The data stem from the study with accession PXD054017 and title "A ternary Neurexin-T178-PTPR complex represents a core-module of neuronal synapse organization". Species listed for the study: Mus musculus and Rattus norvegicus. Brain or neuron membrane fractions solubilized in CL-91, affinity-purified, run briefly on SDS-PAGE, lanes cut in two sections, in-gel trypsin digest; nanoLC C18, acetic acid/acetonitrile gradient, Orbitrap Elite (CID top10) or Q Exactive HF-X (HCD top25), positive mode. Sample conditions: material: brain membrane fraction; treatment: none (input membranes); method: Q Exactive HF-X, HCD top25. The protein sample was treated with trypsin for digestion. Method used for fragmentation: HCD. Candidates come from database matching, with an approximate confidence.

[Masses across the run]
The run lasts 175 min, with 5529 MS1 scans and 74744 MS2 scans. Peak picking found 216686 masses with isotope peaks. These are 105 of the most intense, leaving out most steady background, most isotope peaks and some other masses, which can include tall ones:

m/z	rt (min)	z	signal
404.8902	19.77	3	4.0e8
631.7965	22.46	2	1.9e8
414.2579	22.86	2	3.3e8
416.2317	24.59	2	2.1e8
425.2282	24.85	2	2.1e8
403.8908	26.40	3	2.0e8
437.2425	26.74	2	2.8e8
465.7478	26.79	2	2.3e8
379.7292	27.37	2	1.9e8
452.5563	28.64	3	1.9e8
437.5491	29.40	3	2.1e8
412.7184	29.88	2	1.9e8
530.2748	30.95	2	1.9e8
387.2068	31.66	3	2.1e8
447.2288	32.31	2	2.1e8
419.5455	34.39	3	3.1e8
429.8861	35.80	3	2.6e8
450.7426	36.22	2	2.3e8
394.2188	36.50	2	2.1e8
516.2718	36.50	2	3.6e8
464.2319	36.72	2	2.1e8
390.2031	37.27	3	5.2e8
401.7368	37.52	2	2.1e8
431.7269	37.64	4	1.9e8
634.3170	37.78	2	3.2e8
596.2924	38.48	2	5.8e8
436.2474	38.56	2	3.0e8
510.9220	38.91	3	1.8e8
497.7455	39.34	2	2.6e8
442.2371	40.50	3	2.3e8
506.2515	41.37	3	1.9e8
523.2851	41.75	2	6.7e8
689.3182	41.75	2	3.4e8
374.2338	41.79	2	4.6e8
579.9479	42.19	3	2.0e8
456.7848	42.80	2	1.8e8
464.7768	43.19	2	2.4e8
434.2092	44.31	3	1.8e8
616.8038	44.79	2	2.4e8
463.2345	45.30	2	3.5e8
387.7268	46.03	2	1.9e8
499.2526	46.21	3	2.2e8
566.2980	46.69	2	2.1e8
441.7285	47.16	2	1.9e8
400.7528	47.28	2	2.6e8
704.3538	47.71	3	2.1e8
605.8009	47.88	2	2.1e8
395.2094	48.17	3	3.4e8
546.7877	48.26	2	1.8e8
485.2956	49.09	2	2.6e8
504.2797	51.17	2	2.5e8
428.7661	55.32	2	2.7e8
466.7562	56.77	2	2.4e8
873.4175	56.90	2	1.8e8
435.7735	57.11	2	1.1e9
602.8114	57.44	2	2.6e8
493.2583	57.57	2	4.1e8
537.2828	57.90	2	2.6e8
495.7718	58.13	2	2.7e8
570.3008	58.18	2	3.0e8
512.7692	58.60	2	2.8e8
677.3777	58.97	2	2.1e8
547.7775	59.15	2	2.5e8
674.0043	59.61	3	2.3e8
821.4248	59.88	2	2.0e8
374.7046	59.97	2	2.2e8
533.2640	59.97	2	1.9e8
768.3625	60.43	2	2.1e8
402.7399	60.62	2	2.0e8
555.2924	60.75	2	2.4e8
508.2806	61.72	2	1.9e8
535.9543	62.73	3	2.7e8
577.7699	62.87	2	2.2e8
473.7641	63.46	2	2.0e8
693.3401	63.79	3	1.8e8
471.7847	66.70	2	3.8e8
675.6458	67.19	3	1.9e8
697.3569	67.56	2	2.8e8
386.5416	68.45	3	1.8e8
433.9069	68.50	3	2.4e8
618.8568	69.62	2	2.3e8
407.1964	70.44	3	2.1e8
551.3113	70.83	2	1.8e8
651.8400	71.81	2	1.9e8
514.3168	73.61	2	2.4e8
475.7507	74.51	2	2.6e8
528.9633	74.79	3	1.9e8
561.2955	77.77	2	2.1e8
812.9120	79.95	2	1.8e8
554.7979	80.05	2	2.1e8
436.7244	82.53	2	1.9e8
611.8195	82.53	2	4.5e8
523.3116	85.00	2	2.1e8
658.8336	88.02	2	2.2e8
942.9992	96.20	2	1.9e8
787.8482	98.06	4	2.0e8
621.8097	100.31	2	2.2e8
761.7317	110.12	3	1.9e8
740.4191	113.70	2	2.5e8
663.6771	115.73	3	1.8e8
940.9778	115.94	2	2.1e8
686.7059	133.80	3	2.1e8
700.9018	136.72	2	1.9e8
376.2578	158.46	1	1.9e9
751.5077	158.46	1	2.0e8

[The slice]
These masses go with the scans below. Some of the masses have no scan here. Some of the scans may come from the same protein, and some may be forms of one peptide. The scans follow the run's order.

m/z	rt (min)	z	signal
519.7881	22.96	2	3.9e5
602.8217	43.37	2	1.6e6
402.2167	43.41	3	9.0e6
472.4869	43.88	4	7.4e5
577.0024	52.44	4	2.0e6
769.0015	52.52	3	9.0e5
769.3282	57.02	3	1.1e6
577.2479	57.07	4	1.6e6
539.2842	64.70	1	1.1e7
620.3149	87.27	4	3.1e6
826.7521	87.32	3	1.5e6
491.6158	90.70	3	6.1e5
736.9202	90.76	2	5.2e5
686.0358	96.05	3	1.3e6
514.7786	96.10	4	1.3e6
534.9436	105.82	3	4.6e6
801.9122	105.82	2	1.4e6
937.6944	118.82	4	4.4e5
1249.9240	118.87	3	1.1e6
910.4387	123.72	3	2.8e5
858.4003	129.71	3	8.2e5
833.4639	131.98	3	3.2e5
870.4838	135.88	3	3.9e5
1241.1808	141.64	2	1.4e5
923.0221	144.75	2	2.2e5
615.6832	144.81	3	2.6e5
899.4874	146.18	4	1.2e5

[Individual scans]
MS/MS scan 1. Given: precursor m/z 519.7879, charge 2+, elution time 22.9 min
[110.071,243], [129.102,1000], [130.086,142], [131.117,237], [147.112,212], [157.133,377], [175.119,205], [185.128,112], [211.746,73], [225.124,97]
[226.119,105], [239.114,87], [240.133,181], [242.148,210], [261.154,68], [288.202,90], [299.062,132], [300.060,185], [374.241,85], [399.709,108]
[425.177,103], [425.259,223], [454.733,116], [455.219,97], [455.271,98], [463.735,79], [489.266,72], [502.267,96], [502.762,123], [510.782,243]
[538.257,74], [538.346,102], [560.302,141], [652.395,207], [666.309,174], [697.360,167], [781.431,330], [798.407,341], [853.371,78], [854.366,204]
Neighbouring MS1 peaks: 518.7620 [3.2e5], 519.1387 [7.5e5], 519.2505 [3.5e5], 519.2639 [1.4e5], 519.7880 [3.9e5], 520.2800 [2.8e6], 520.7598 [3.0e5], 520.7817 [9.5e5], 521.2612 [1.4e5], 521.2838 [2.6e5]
Peak assignments: y1 +R (175.12); y2 +L (288.20); y3 +H (425.26); y4 +I (538.35); y5 +N (652.40); y6 +E (781.43); y7++ +K (455.27); b2-H2O (240.13); parent-H2O++ (510.78); immonium H (110.07)
Top hit: EKENIHLR
Conf.: 0.99
Other contenders: -
Protein: ERC protein 2 (Erc2, Q6PH08)
Likely co-fragmented peptide: LQTHADLNK (2+), giving y1 (147.11); b2 (242.15); y2 (261.15); y3 (374.24); y4 (489.27); y5 (560.30); y6 (697.36); y7 (798.41)

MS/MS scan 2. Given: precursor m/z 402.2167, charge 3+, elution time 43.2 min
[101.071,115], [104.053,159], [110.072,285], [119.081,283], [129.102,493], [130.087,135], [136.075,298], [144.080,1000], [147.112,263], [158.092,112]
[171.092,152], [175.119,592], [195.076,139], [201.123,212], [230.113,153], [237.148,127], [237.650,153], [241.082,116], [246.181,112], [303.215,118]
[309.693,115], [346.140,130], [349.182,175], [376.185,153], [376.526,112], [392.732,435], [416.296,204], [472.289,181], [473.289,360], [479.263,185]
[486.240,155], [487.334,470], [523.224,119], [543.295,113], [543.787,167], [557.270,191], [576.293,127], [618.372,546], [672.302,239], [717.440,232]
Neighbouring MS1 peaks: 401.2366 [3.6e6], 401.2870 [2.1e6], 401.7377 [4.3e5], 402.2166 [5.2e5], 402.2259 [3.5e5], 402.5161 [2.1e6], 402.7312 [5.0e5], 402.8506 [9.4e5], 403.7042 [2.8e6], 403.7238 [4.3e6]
Peak assignments: y1 +R (175.12); y2 +K (303.22); y3 +L (416.30); y4 +A (487.33); y5 +M (618.37); y5++ (309.69); y6 +V (717.44); b2 +TQ (230.11); y1-NH3 (158.09); y8-H2O++ (479.26); y9-H2O++ (543.30); y9-NH3++ (543.79); immonium Q (101.07); immonium M (104.05)
Top hit: TQEEVMALKR
Conf.: 0.99
Other contenders: -
Protein: ERC protein 2 (Erc2, Q6PH08)

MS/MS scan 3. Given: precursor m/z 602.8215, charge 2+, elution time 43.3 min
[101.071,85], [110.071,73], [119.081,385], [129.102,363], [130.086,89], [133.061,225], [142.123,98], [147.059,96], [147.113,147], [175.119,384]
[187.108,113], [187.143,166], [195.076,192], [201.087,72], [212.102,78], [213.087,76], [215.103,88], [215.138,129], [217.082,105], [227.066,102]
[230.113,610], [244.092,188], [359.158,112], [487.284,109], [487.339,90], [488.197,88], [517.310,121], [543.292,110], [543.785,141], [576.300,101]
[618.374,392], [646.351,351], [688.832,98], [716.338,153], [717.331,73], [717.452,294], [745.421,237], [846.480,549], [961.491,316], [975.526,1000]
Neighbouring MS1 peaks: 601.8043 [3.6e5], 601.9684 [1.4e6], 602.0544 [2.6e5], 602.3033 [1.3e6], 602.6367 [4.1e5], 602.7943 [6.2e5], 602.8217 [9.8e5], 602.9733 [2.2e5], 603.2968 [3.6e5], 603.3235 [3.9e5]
The same neutral mass as scan 2, at another charge and at about the same time. The peaks in common include that scan's b2, y1, y4 and y5.
Peak assignments: y1 +R (175.12); y4 +ALK (487.34); y5 +M (618.37); y7 +EV (846.48); y8 +E (975.53); b2 +TQ (230.11); b3 +E (359.16); b4 +E (488.20); y9-H2O++ (543.29); y9-NH3++ (543.79); b2-H2O (212.10); b2-NH3 (213.09); immonium Q (101.07)
Top hit: TQEEVMALKR
Conf.: 0.99
Other contenders: -
Protein: ERC protein 2 (Erc2, Q6PH08)

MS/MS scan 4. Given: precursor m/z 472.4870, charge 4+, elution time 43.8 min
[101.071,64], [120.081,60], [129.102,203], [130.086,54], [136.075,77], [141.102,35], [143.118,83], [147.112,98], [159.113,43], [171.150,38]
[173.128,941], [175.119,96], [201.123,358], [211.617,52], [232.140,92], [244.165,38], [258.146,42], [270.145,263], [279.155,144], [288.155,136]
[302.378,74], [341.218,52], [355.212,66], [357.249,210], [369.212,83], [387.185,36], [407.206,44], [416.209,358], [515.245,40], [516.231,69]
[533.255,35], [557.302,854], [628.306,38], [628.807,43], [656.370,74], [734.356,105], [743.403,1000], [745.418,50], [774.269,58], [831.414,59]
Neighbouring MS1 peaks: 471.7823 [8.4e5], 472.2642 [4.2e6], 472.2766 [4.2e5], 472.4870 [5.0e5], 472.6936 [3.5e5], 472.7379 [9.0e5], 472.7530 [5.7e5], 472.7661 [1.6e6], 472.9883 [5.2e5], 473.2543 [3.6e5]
Peak assignments: y1 +K (147.11); y10 (831.41); y10++ (416.21); b2 +KE (258.15); b3 +E (387.19); b4 +E (516.23); y1-H2O (129.10); y1-NH3 (130.09); y10-H2O++ (407.21); immonium Q (101.07)
Top hit: KEEETEPRGGGLGQAGGSK
Conf.: 0.90
Other contenders: -
Protein: Photoreceptor ankyrin repeat protein (Ankrd33, Q8BXP5)

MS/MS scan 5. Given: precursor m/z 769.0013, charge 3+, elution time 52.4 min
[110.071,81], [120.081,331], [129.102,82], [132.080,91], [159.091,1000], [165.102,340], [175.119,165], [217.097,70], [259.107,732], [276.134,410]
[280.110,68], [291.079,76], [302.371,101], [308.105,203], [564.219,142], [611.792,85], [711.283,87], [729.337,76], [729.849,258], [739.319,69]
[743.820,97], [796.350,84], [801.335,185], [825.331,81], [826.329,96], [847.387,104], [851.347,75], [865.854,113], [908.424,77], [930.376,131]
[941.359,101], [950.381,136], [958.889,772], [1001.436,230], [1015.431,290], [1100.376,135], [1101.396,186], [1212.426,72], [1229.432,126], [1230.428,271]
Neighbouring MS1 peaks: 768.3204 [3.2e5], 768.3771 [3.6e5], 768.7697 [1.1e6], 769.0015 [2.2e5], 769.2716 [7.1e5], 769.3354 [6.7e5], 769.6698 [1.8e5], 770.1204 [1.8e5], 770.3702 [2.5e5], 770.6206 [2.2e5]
Peak assignments: y2 +WA (276.13); b7 (847.39); b13++ (743.82); b14++ +D (801.34); b15++ +E (865.85); b16++ +E (930.38); b17++ +G (958.89); b18++ +I (1015.43); b17-NH3++ (950.38); immonium H (110.07); immonium W (159.09)
Top hit: SQHSNHRPSPDQDDEEGIWA
Conf.: 0.90
Other contenders: -
Protein: ERC protein 2 (Erc2, Q6PH08)
Likely co-fragmented peptide: FC[+57.0215]EC[+57.0215]DNFNC[+57.0215]DR (2+), giving y1 (175.12); b2 (308.11); y4 (564.22); y5 (711.28); y6 (825.33); y8 (1100.38); y9 (1229.43)

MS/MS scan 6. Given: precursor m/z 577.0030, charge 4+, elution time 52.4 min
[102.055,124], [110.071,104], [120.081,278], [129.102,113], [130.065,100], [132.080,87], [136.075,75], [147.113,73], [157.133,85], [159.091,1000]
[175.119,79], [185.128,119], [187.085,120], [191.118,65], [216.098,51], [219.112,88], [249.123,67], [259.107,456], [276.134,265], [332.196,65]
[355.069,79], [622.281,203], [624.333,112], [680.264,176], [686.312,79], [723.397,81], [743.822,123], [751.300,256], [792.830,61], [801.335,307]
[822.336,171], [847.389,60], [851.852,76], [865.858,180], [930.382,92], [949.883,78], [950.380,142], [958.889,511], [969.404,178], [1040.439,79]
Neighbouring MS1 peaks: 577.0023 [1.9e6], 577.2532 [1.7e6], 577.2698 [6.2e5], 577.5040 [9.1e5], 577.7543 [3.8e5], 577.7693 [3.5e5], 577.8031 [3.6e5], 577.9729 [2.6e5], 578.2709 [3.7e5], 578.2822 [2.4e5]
The same neutral mass as scan 5, at another charge and at about the same time. Shared peaks include scan 5's b7, b13++, b14++, b15++, b16++, b17++ and y2.
Peak assignments: y2 +WA (276.13); b2 +SQ (216.10); b7 (847.39); b11++ (622.28); b12++ +Q (686.31); b13++ +D (743.82); b14++ +D (801.34); b15++ +E (865.86); b16++ +E (930.38); b17++ +G (958.89); b14-NH3++ (792.83); b17-H2O++ (949.88); b17-NH3++ (950.38); immonium E (102.06); immonium H (110.07); immonium W (159.09)
Top hit: SQHSNHRPSPDQDDEEGIWA
Conf.: 0.99
Other contenders: -
Protein: ERC protein 2 (Erc2, Q6PH08)

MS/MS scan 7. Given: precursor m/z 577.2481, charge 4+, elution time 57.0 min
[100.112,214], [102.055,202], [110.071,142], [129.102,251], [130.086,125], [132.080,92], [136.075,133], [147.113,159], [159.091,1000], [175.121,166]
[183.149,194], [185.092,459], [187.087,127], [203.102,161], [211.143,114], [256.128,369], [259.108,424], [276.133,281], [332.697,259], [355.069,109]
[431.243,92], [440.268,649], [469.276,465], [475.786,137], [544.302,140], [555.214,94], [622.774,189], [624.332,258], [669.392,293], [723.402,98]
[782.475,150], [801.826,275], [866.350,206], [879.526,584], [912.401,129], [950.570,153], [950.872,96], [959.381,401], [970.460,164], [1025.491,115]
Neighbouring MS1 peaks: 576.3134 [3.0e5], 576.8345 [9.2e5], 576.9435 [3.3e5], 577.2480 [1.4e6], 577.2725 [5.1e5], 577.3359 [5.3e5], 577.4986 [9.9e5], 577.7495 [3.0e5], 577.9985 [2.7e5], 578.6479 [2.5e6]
Compared with scan 6, this peptide measures about 0.98 Da heavier. The peaks in common include that scan's y2. Moved by the same mass, divided by the ion's charge: scan 6's b11++ to 622.77, b14++ to 801.83, b15++ to 866.35, b17++ to 959.38.
Peak assignments: y2 +WA (276.13); b5 (555.21); b11++ (622.77); b14++ +QDD (801.83); b15++ +E (866.35); b17++ +EG (959.38); b17-NH3++ (950.87); immonium E (102.06); immonium H (110.07); immonium W (159.09)
Top hit: SQHSN[+0.9840]HRPSPDQDDEEGIWA
Conf.: 0.65
Other contenders: SQ[+0.9840]HSNHRPSPDQDDEEGIWA (prob. 0.20)
Too few site-determining ions to place the modification firmly.
Protein: ERC protein 2 (Erc2, Q6PH08)

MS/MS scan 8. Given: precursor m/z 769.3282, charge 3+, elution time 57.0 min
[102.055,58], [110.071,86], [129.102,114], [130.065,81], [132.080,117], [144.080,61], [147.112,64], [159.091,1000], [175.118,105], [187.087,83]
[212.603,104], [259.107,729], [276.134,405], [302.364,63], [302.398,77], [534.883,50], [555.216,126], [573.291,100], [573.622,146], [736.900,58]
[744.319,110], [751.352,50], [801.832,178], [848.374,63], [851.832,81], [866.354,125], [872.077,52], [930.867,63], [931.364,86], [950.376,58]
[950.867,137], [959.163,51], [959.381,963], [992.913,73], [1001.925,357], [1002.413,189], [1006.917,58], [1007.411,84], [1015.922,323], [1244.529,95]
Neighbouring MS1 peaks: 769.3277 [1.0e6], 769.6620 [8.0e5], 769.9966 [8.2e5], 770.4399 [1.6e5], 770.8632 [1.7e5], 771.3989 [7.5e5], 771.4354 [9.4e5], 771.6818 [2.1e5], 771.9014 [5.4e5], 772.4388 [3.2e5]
Against scan 6, the neutral mass is about 0.98 Da heavier. Shared peaks include scan 6's y2. Moved by the same mass, divided by the ion's charge: that scan's b7 to 848.37, b13++ to 744.32, b14++ to 801.83, b15++ to 866.35, b16++ to 930.87.
Peak assignments: y2 +WA (276.13); b5 (555.22); b7 +HR (848.37); b11 (1244.53); b13++ +QD (744.32); b14++ +D (801.83); b15++ +E (866.35); b16++ +E (930.87); b17++ +G (959.38); b18++ +I (1015.92); b17-H2O++ (950.38); b17-NH3++ (950.87); b18-H2O++ (1006.92); b18-NH3++ (1007.41); immonium E (102.06); immonium H (110.07); immonium W (159.09); b16++ M+1 (931.36)
Top hit: SQHSN[+0.9840]HRPSPDQDDEEGIWA
Conf.: 0.70
Other contenders: SQ[+0.9840]HSNHRPSPDQDDEEGIWA (prob. 0.15)
Too few site-determining ions to place the modification firmly.
Protein: ERC protein 2 (Erc2, Q6PH08)

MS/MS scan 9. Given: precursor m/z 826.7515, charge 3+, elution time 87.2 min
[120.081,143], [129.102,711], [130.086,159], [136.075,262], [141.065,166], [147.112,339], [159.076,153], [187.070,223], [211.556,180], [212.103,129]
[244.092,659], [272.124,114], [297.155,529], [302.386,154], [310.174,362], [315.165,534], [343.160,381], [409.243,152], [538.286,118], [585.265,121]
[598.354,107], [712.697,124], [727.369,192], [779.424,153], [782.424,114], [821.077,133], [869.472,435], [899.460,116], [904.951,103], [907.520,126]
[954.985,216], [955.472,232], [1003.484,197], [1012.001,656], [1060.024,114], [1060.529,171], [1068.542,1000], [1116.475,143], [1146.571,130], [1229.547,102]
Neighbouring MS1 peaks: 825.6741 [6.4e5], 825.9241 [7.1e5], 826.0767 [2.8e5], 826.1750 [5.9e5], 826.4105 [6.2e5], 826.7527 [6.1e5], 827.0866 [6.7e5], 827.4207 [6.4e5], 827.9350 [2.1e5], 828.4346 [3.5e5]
Peak assignments: y1 +K (147.11); y2 +Y (310.17); y3 +V (409.24); y4 +E (538.29); y6 +QI (779.42); y7 +K (907.52); y12++ (782.42); y15++ +TED (954.99); y16++ +N (1012.00); y17++ +L (1068.54); b2 +AN[+0.9840] (187.07); b3 +G (244.09); b4 +V (343.16); y1-H2O (129.10); y1-NH3 (130.09); y16-NH3++ (1003.48); y17-NH3++ (1060.02); a2 (159.08); a4 (315.17); parent-NH3+++ (821.08); internal-N[+0.9840]GV (272.12); immonium Y (136.08); y15++ M+1 (955.47); y17-NH3++ M+1 (1060.53)
Top hit: AN[+0.9840]GVLNTEDREEEIKQIEVYK
Conf.: 0.98
Other contenders: -
Protein: ERC protein 2 (Erc2, Q6PH08)

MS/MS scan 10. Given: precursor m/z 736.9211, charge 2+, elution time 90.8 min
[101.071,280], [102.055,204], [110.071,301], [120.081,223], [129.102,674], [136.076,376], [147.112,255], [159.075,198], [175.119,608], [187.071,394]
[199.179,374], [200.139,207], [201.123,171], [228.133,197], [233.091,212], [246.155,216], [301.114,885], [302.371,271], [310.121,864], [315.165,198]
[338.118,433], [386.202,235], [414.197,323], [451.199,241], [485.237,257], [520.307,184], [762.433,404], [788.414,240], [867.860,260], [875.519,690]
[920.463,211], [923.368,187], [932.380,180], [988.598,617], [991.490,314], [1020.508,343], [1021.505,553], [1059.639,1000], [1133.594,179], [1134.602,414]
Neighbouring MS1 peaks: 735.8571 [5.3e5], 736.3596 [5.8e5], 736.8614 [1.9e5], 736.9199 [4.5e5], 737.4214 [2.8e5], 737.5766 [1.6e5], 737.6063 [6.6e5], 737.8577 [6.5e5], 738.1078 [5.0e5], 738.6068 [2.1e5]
Peak assignments: y1 +K (147.11); y5 (520.31); y7 +EL (762.43); y8 +L (875.52); y9 +L (988.60); y10 +A (1059.64); b2 +DA (187.07); b3 +N (301.11); b4 +I (414.20); b5 +A (485.24); y1-H2O (129.10); a2 (159.08); a4 (386.20); immonium E (102.06)
Top hit: DANIALLELSASKK
Conf.: 0.99
Other contenders: -
Protein: ERC protein 2 (Erc2, Q6PH08)

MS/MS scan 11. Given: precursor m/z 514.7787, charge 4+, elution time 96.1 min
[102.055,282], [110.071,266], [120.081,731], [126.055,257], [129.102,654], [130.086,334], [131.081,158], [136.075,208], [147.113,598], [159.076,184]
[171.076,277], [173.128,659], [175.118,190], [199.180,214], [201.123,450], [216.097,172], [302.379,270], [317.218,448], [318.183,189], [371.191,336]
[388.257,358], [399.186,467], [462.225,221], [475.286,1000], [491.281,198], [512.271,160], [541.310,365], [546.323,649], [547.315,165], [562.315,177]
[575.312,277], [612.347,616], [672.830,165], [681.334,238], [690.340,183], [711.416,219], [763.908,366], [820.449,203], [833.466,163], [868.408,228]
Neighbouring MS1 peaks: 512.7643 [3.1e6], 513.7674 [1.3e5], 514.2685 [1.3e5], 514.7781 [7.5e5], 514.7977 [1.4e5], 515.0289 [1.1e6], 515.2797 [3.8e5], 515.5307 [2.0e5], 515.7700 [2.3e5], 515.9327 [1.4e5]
Peak assignments: y1 +K (147.11); y3 +GL (317.22); y4 +A (388.26); y5 +S (475.29); y6 +A (546.32); y9 +SSL (833.47); y15++ (763.91); y16++ +I (820.45); y16+++ (547.32); y1-H2O (129.10); y1-NH3 (130.09); b4-H2O (399.19); b5-H2O (512.27); b13-H2O++ (690.34); a1 (102.06); internal-AS-CO (131.08); internal-AS (159.08); internal-SL-CO (173.13); internal-SL (201.12); internal-SAG (216.10); immonium H (110.07)
Top hit: ESSLIDLKEHASSLASAGLK
Conf.: 0.90
Other contenders: -
Protein: ERC protein 2 (Erc2, Q6PH08)

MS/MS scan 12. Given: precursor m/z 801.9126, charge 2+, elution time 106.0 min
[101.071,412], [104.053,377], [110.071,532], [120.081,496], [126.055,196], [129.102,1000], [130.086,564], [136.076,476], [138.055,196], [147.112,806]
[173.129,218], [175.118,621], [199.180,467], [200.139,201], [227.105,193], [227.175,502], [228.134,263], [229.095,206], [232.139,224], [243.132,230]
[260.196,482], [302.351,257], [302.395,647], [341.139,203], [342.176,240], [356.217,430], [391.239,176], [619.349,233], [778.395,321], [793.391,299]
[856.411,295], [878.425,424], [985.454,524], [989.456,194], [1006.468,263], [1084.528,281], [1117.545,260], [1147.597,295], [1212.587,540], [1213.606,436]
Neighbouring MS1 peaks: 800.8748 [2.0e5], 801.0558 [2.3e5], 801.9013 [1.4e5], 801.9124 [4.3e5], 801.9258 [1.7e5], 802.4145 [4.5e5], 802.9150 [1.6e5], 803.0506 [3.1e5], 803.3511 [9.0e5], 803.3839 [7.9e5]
Peak assignments: y1 +K (147.11); y2 +L (260.20); y3 +M (391.24); b2 +NI (228.13); b7 (856.41); b8 +E (985.45); b9 +V (1084.53); b10 +Q (1212.59); y1-H2O (129.10); y1-NH3 (130.09); a2 (200.14); parent-NH3++ (793.39); immonium Q (101.07); immonium M (104.05); b10 M+1 (1213.61)
Top hit: NIRDLEDEVQMLK
Conf.: 0.99
Other contenders: -
Protein: ERC protein 2 (Erc2, Q6PH08)

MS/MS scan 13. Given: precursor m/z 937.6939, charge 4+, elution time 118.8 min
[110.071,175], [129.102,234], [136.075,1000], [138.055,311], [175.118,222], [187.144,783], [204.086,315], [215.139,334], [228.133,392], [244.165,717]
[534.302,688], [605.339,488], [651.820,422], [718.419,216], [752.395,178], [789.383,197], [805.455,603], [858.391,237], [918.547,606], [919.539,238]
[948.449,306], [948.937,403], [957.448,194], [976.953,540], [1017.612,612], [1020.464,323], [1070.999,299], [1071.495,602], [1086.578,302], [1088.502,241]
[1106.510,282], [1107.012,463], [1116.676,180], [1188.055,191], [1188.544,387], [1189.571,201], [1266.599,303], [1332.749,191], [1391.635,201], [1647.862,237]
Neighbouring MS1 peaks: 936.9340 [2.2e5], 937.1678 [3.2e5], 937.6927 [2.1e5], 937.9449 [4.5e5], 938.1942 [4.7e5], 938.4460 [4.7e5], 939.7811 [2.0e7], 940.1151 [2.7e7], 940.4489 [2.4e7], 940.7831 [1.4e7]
Peak assignments: y2 +PK (244.17); y11 (1189.57); y13 +SD (1391.64); y17++ (948.45); y18++ +G (976.95); y19++ +S (1020.46); y20++ +T (1071.00); y21++ +A (1106.51); y22++ +Y (1188.06); b2 +TL (215.14); b7 (789.38); y1-H2O (129.10); a2 (187.14); internal-GVA (228.13); immonium H (110.07); immonium Y (136.08); y17++ M+1 (948.94); y20++ M+1 (1071.50); y21++ M+1 (1107.01); y22++ M+1 (1188.54)
Top hit: TLSMENIQSLNAAYATSGPMYLSDHEGVASTTYPK
Conf.: 0.90
Other contenders: -
Protein: ERC protein 2 (Erc2, Q6PH08)

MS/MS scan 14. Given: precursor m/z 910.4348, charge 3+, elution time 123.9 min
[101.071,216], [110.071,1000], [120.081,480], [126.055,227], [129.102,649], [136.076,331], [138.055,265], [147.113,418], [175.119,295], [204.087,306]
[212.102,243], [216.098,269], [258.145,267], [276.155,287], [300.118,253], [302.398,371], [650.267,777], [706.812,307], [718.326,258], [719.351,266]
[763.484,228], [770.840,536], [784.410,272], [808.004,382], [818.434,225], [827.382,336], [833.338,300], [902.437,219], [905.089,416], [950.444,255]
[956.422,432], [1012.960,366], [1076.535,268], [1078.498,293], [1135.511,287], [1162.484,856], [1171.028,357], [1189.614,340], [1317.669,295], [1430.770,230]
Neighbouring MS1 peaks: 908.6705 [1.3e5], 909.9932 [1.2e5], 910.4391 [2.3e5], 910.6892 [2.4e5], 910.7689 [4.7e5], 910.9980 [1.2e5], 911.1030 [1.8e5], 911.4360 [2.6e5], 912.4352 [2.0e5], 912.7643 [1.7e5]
Peak assignments: y1 +K (147.11); y2 +E (276.16); y7 (818.43); y9 +EE (1076.54); y10 +I (1189.61); y11 +Q (1317.67); y12 +L (1430.77); y13++ +H (784.41); b6 (718.33); b7 +D (833.34); b10 +NSQ (1162.48); b11++ +H (650.27); b12++ +L (706.81); b13++ +Q (770.84); b14++ +I (827.38); b16++ +EE (956.42); b17++ +L (1012.96); b18++ +M (1078.50); b19++ +N (1135.51); b20++ +A (1171.03); y1-H2O (129.10); y2-H2O (258.15); internal-SQ (216.10); immonium Q (101.07); immonium H (110.07)
Top hit: REDSMVDNSQHLQIEELMNALEK
Conf.: 0.99
Other contenders: -
Protein: ERC protein 2 (Erc2, Q6PH08)

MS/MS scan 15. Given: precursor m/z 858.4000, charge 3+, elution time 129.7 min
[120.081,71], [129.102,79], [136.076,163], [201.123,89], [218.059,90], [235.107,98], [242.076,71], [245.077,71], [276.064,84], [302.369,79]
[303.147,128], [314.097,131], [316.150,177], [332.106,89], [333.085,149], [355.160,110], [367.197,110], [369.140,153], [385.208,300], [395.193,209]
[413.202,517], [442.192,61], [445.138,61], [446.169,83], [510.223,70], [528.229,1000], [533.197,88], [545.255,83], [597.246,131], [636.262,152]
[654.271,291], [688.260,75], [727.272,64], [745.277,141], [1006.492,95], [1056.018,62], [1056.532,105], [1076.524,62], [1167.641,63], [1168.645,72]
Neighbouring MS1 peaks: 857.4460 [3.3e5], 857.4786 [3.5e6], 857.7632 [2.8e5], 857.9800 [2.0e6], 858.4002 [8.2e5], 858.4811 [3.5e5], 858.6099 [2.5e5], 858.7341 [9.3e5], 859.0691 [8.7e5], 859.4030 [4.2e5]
Peak assignments: y9 (1076.52); y17++ (1006.49); y18++ +V (1056.02); b2 +ED (245.08); b3 +S (332.11); y1-H2O (129.10); b3-H2O (314.10); b4-H2O (445.14); y18++ M+1 (1056.53)
Top hit: EDSMVDNSQHLQIEELMNALEK
Conf.: 0.60
Other contenders: -
Protein: ERC protein 2 (Erc2, Q6PH08), if the peptide is right

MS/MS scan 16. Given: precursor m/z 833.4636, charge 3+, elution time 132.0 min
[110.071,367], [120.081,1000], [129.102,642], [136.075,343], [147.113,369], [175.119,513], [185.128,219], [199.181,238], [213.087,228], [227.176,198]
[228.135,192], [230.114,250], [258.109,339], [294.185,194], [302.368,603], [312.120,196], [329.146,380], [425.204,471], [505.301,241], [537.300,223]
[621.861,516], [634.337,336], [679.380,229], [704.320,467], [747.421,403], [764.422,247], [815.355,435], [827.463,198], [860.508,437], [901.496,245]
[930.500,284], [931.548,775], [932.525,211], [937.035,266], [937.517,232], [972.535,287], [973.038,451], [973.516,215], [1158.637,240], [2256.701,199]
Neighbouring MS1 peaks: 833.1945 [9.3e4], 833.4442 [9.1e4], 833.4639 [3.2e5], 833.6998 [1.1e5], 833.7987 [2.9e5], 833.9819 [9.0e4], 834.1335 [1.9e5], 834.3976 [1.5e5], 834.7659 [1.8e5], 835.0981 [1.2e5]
Peak assignments: y1 +K (147.11); y5 (505.30); y6 +E (634.34); y7 +L (747.42); y8 +L (860.51); y9 +A (931.55); y17++ (901.50); y19++ +AA (972.54); b2 +QE (258.11); b3 +A (329.15); y1-H2O (129.10); b3-NH3 (312.12); b4-NH3 (425.20); b5-H2O (537.30); b7-H2O (679.38); a2 (230.11); parent-H2O+++ (827.46); internal-AL (185.13); internal-LL-CO (199.18); internal-LL (227.18); internal-NI (228.14); y19++ M+1 (973.04)
Top hit: QEALLAAISEKDANIALLELSASK
Conf.: 0.99
Other contenders: -
Protein: ERC protein 2 (Erc2, Q6PH08)

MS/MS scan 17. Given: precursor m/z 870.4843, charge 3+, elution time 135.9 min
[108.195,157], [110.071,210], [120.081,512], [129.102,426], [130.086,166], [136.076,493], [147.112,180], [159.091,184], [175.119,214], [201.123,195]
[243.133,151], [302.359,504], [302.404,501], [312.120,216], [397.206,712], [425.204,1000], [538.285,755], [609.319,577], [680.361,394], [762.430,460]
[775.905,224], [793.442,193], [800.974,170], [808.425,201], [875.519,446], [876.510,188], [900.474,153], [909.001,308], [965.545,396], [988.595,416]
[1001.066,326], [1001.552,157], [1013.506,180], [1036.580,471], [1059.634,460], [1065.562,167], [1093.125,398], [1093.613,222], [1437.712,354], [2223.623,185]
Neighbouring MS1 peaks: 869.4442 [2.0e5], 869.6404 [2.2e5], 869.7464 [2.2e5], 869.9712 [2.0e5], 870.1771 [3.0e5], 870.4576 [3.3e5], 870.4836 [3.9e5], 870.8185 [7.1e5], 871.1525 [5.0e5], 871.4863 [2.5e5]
Against scan 10, the neutral mass is about 1136.60 Da heavier. Recurring here: that scan's y1, y7, y8, y9 and y10. Shifted by that mass: scan 10's b3 to 1437.71 (b14 here).
Peak assignments: y1 +K (147.11); y7 (762.43); y8 +L (875.52); y9 +L (988.60); y10 +A (1059.63); y15++ (800.97); y17++ +SE (909.00); y18++ +I (965.55); y19++ +A (1001.07); y20++ +A (1036.58); y21++ +L (1093.13); b3 +[-17.0265]-QEA (312.12); b4 +L (425.20); b5 +L (538.29); b6 +A (609.32); b7 +A (680.36); b8 +I (793.44); b14 (1437.71); b15++ +I (775.91); y1-H2O (129.10); y1-NH3 (130.09); y17-NH3++ (900.47); a4 (397.21); internal-IS (201.12); internal-LE (243.13); y8 M+1 (876.51); y19++ M+1 (1001.55); y21++ M+1 (1093.61)
Top hit: [-17.0265]-QEALLAAISEKDANIALLELSASKK
Conf.: 0.99
Other contenders: -
Protein: ERC protein 2 (Erc2, Q6PH08)

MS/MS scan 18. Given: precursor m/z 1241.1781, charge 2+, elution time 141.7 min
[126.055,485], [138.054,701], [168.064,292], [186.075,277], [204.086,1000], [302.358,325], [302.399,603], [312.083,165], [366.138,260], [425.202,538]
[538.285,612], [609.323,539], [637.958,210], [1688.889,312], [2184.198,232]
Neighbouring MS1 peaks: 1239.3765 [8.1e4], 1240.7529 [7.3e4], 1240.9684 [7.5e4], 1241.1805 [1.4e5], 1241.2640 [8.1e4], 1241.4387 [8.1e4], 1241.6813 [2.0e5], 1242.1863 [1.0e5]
Relative to scan 17, the neutral mass is about 128.09 Da lighter. The peaks in common include scan 17's b4, b5 and b6.
Peak assignments: y16 (1688.89); b4 (425.20); b5 +L (538.29); b6 +A (609.32)
Top hit: [-17.0265]-QEALLAAISEKDANIALLELSASK
Conf.: 0.60
Other contenders: -
Protein: ERC protein 2 (Erc2, Q6PH08), if the peptide is right

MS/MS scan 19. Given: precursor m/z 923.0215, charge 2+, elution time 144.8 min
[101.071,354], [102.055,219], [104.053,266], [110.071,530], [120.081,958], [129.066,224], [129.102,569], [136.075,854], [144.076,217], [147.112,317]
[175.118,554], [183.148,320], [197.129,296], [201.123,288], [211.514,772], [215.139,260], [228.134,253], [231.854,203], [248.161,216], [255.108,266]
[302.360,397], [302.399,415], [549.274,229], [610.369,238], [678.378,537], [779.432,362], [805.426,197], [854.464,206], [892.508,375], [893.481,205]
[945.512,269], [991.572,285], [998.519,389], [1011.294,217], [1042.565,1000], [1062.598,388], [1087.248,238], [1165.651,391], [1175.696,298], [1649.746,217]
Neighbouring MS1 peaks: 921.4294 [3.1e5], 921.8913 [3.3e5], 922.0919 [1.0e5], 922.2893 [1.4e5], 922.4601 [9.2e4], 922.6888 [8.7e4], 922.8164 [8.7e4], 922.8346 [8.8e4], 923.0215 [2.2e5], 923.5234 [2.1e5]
Peak assignments: y1 +K (147.11); y6 (678.38); y7 +T (779.43); y8 +L (892.51); y9 +V (991.57); y10 +A (1062.60); y11 +L (1175.70); b8 (854.46); y1-H2O (129.10); a1 (102.06); immonium Q (101.07); immonium F (120.08)
Top hit: EAVQELLAVLTPFTSVK
Conf.: 0.90
Other contenders: -
Protein: Serine/threonine-protein kinase 11-interacting protein (Stk11ip, Q3TAA7)

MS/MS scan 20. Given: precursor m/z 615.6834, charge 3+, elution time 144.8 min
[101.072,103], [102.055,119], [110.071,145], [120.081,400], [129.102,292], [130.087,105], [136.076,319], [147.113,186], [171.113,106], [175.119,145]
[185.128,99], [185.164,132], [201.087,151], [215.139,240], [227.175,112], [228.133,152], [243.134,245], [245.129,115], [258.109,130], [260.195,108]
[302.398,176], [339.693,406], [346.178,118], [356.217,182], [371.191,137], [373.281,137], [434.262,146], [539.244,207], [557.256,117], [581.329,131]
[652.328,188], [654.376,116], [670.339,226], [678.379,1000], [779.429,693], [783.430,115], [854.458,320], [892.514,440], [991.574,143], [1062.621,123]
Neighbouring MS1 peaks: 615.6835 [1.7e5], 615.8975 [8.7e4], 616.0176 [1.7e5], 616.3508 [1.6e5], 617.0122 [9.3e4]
Same neutral mass as scan 19, in a different charge state and at about the same time. Shared peaks include scan 19's b8, y1, y6, y7, y8, y9 and y10.
Peak assignments: y1 +K (147.11); y4 +TSV (434.26); y5 +F (581.33); y6 +P (678.38); y6++ (339.69); y7 +T (779.43); y8 +L (892.51); y9 +V (991.57); y10 +A (1062.62); b2 +EA (201.09); b5 +VQE (557.26); b6 +L (670.34); b7 +L (783.43); b8 +A (854.46); y1-H2O (129.10); y1-NH3 (130.09); b5-H2O (539.24); b6-H2O (652.33); a1 (102.06); internal-AV (171.11); internal-LA (185.13); internal-LT (215.14); internal-LL (227.18); internal-VQ (228.13); internal-EL (243.13); internal-PF (245.13); internal-QE (258.11); internal-TPF (346.18); internal-ELL (356.22); internal-QEL (371.19); immonium Q (101.07); immonium F (120.08)
Top hit: EAVQELLAVLTPFTSVK
Conf.: 0.99
Other contenders: -
Protein: Serine/threonine-protein kinase 11-interacting protein (Stk11ip, Q3TAA7)

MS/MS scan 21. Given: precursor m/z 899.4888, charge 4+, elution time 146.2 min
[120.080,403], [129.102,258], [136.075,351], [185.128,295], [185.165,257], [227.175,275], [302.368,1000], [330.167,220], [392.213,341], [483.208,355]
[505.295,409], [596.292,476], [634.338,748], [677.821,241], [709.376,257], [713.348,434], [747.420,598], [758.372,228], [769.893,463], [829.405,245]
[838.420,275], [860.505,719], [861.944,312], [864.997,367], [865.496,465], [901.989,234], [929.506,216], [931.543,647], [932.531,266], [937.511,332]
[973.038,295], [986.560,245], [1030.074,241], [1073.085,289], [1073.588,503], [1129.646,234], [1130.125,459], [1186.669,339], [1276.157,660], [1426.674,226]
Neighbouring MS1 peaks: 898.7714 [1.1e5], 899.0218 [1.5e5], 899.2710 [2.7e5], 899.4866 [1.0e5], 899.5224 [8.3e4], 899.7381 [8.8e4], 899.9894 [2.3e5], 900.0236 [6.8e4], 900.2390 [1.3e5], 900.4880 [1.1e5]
Against scan 16, the neutral mass is about 1096.56 Da heavier. The peaks in common include scan 16's y5, y6, y7, y8 and y9.
Peak assignments: y4 (392.21); y5 +L (505.30); y6 +E (634.34); y7 +L (747.42); y8 +L (860.51); y9 +A (931.54); b4 (483.21); b5 +I (596.29); b6 +L (709.38); b7 +E (838.42); b11++ (677.82); b12++ +A (713.35); b13++ +L (769.89); b15++ +LA (861.94); b23++ (1276.16); y1-H2O (129.10); internal-AL (185.13); internal-IL (227.18); internal-ISE (330.17); y9 M+1 (932.53)
Top hit: [-17.0265]-QLEEILEMKQEALLAAISEKDANIALLELSASK
Conf.: 0.90
Other contenders: -
Protein: ERC protein 2 (Erc2, Q6PH08)

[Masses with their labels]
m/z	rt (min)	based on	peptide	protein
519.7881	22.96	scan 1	EKENIHLR	Erc2
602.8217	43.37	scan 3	TQEEVMALKR	Erc2
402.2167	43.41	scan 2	TQEEVMALKR	Erc2
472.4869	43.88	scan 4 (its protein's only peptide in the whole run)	KEEETEPRGGGLGQAGGSK	Ankrd33 (rests on one peptide)
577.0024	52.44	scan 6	SQHSNHRPSPDQDDEEGIWA	Erc2
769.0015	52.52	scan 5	SQHSNHRPSPDQDDEEGIWA	Erc2
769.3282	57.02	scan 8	SQHSN[+0.9840]HRPSPDQDDEEGIWA (site uncertain)	Erc2
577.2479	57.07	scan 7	SQHSN[+0.9840]HRPSPDQDDEEGIWA (site uncertain)	Erc2
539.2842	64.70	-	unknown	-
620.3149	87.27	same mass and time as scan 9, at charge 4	AN[+0.9840]GVLNTEDREEEIKQIEVYK	Erc2
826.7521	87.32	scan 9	AN[+0.9840]GVLNTEDREEEIKQIEVYK	Erc2
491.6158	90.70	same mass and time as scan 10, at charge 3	DANIALLELSASKK	Erc2
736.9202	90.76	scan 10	DANIALLELSASKK	Erc2
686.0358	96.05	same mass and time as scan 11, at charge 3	ESSLIDLKEHASSLASAGLK	Erc2
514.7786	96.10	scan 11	ESSLIDLKEHASSLASAGLK	Erc2
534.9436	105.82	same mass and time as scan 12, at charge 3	NIRDLEDEVQMLK	Erc2
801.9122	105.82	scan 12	NIRDLEDEVQMLK	Erc2
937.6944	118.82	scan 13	TLSMENIQSLNAAYATSGPMYLSDHEGVASTTYPK	Erc2
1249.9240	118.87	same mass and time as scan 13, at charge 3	TLSMENIQSLNAAYATSGPMYLSDHEGVASTTYPK	Erc2
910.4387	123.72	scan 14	REDSMVDNSQHLQIEELMNALEK	Erc2
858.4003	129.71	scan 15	EDSMVDNSQHLQIEELMNALEK (uncertain)	Erc2, if the peptide is right
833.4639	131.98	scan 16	QEALLAAISEKDANIALLELSASK	Erc2
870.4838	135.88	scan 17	[-17.0265]-QEALLAAISEKDANIALLELSASKK	Erc2
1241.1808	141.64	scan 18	[-17.0265]-QEALLAAISEKDANIALLELSASK (uncertain)	Erc2, if the peptide is right
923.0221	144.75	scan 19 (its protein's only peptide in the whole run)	EAVQELLAVLTPFTSVK	Stk11ip (rests on one peptide)
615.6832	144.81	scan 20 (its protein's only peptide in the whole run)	EAVQELLAVLTPFTSVK	Stk11ip (rests on one peptide)
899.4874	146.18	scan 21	[-17.0265]-QLEEILEMKQEALLAAISEKDANIALLELSASK	Erc2

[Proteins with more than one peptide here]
- Scans 1, 2, 3, 5, 6, 7, 8, 9, 10, 11, 12, 13, 14, 16, 17 and 21: 12 peptides of ERC protein 2 (Erc2, Q6PH08). These scans cover residues 43-77, 350-357, 393-426, 640-659, 789-811, 847-880, 883-892 and 938-957 of its 957 residues. Scans 15 and 18 may belong here too.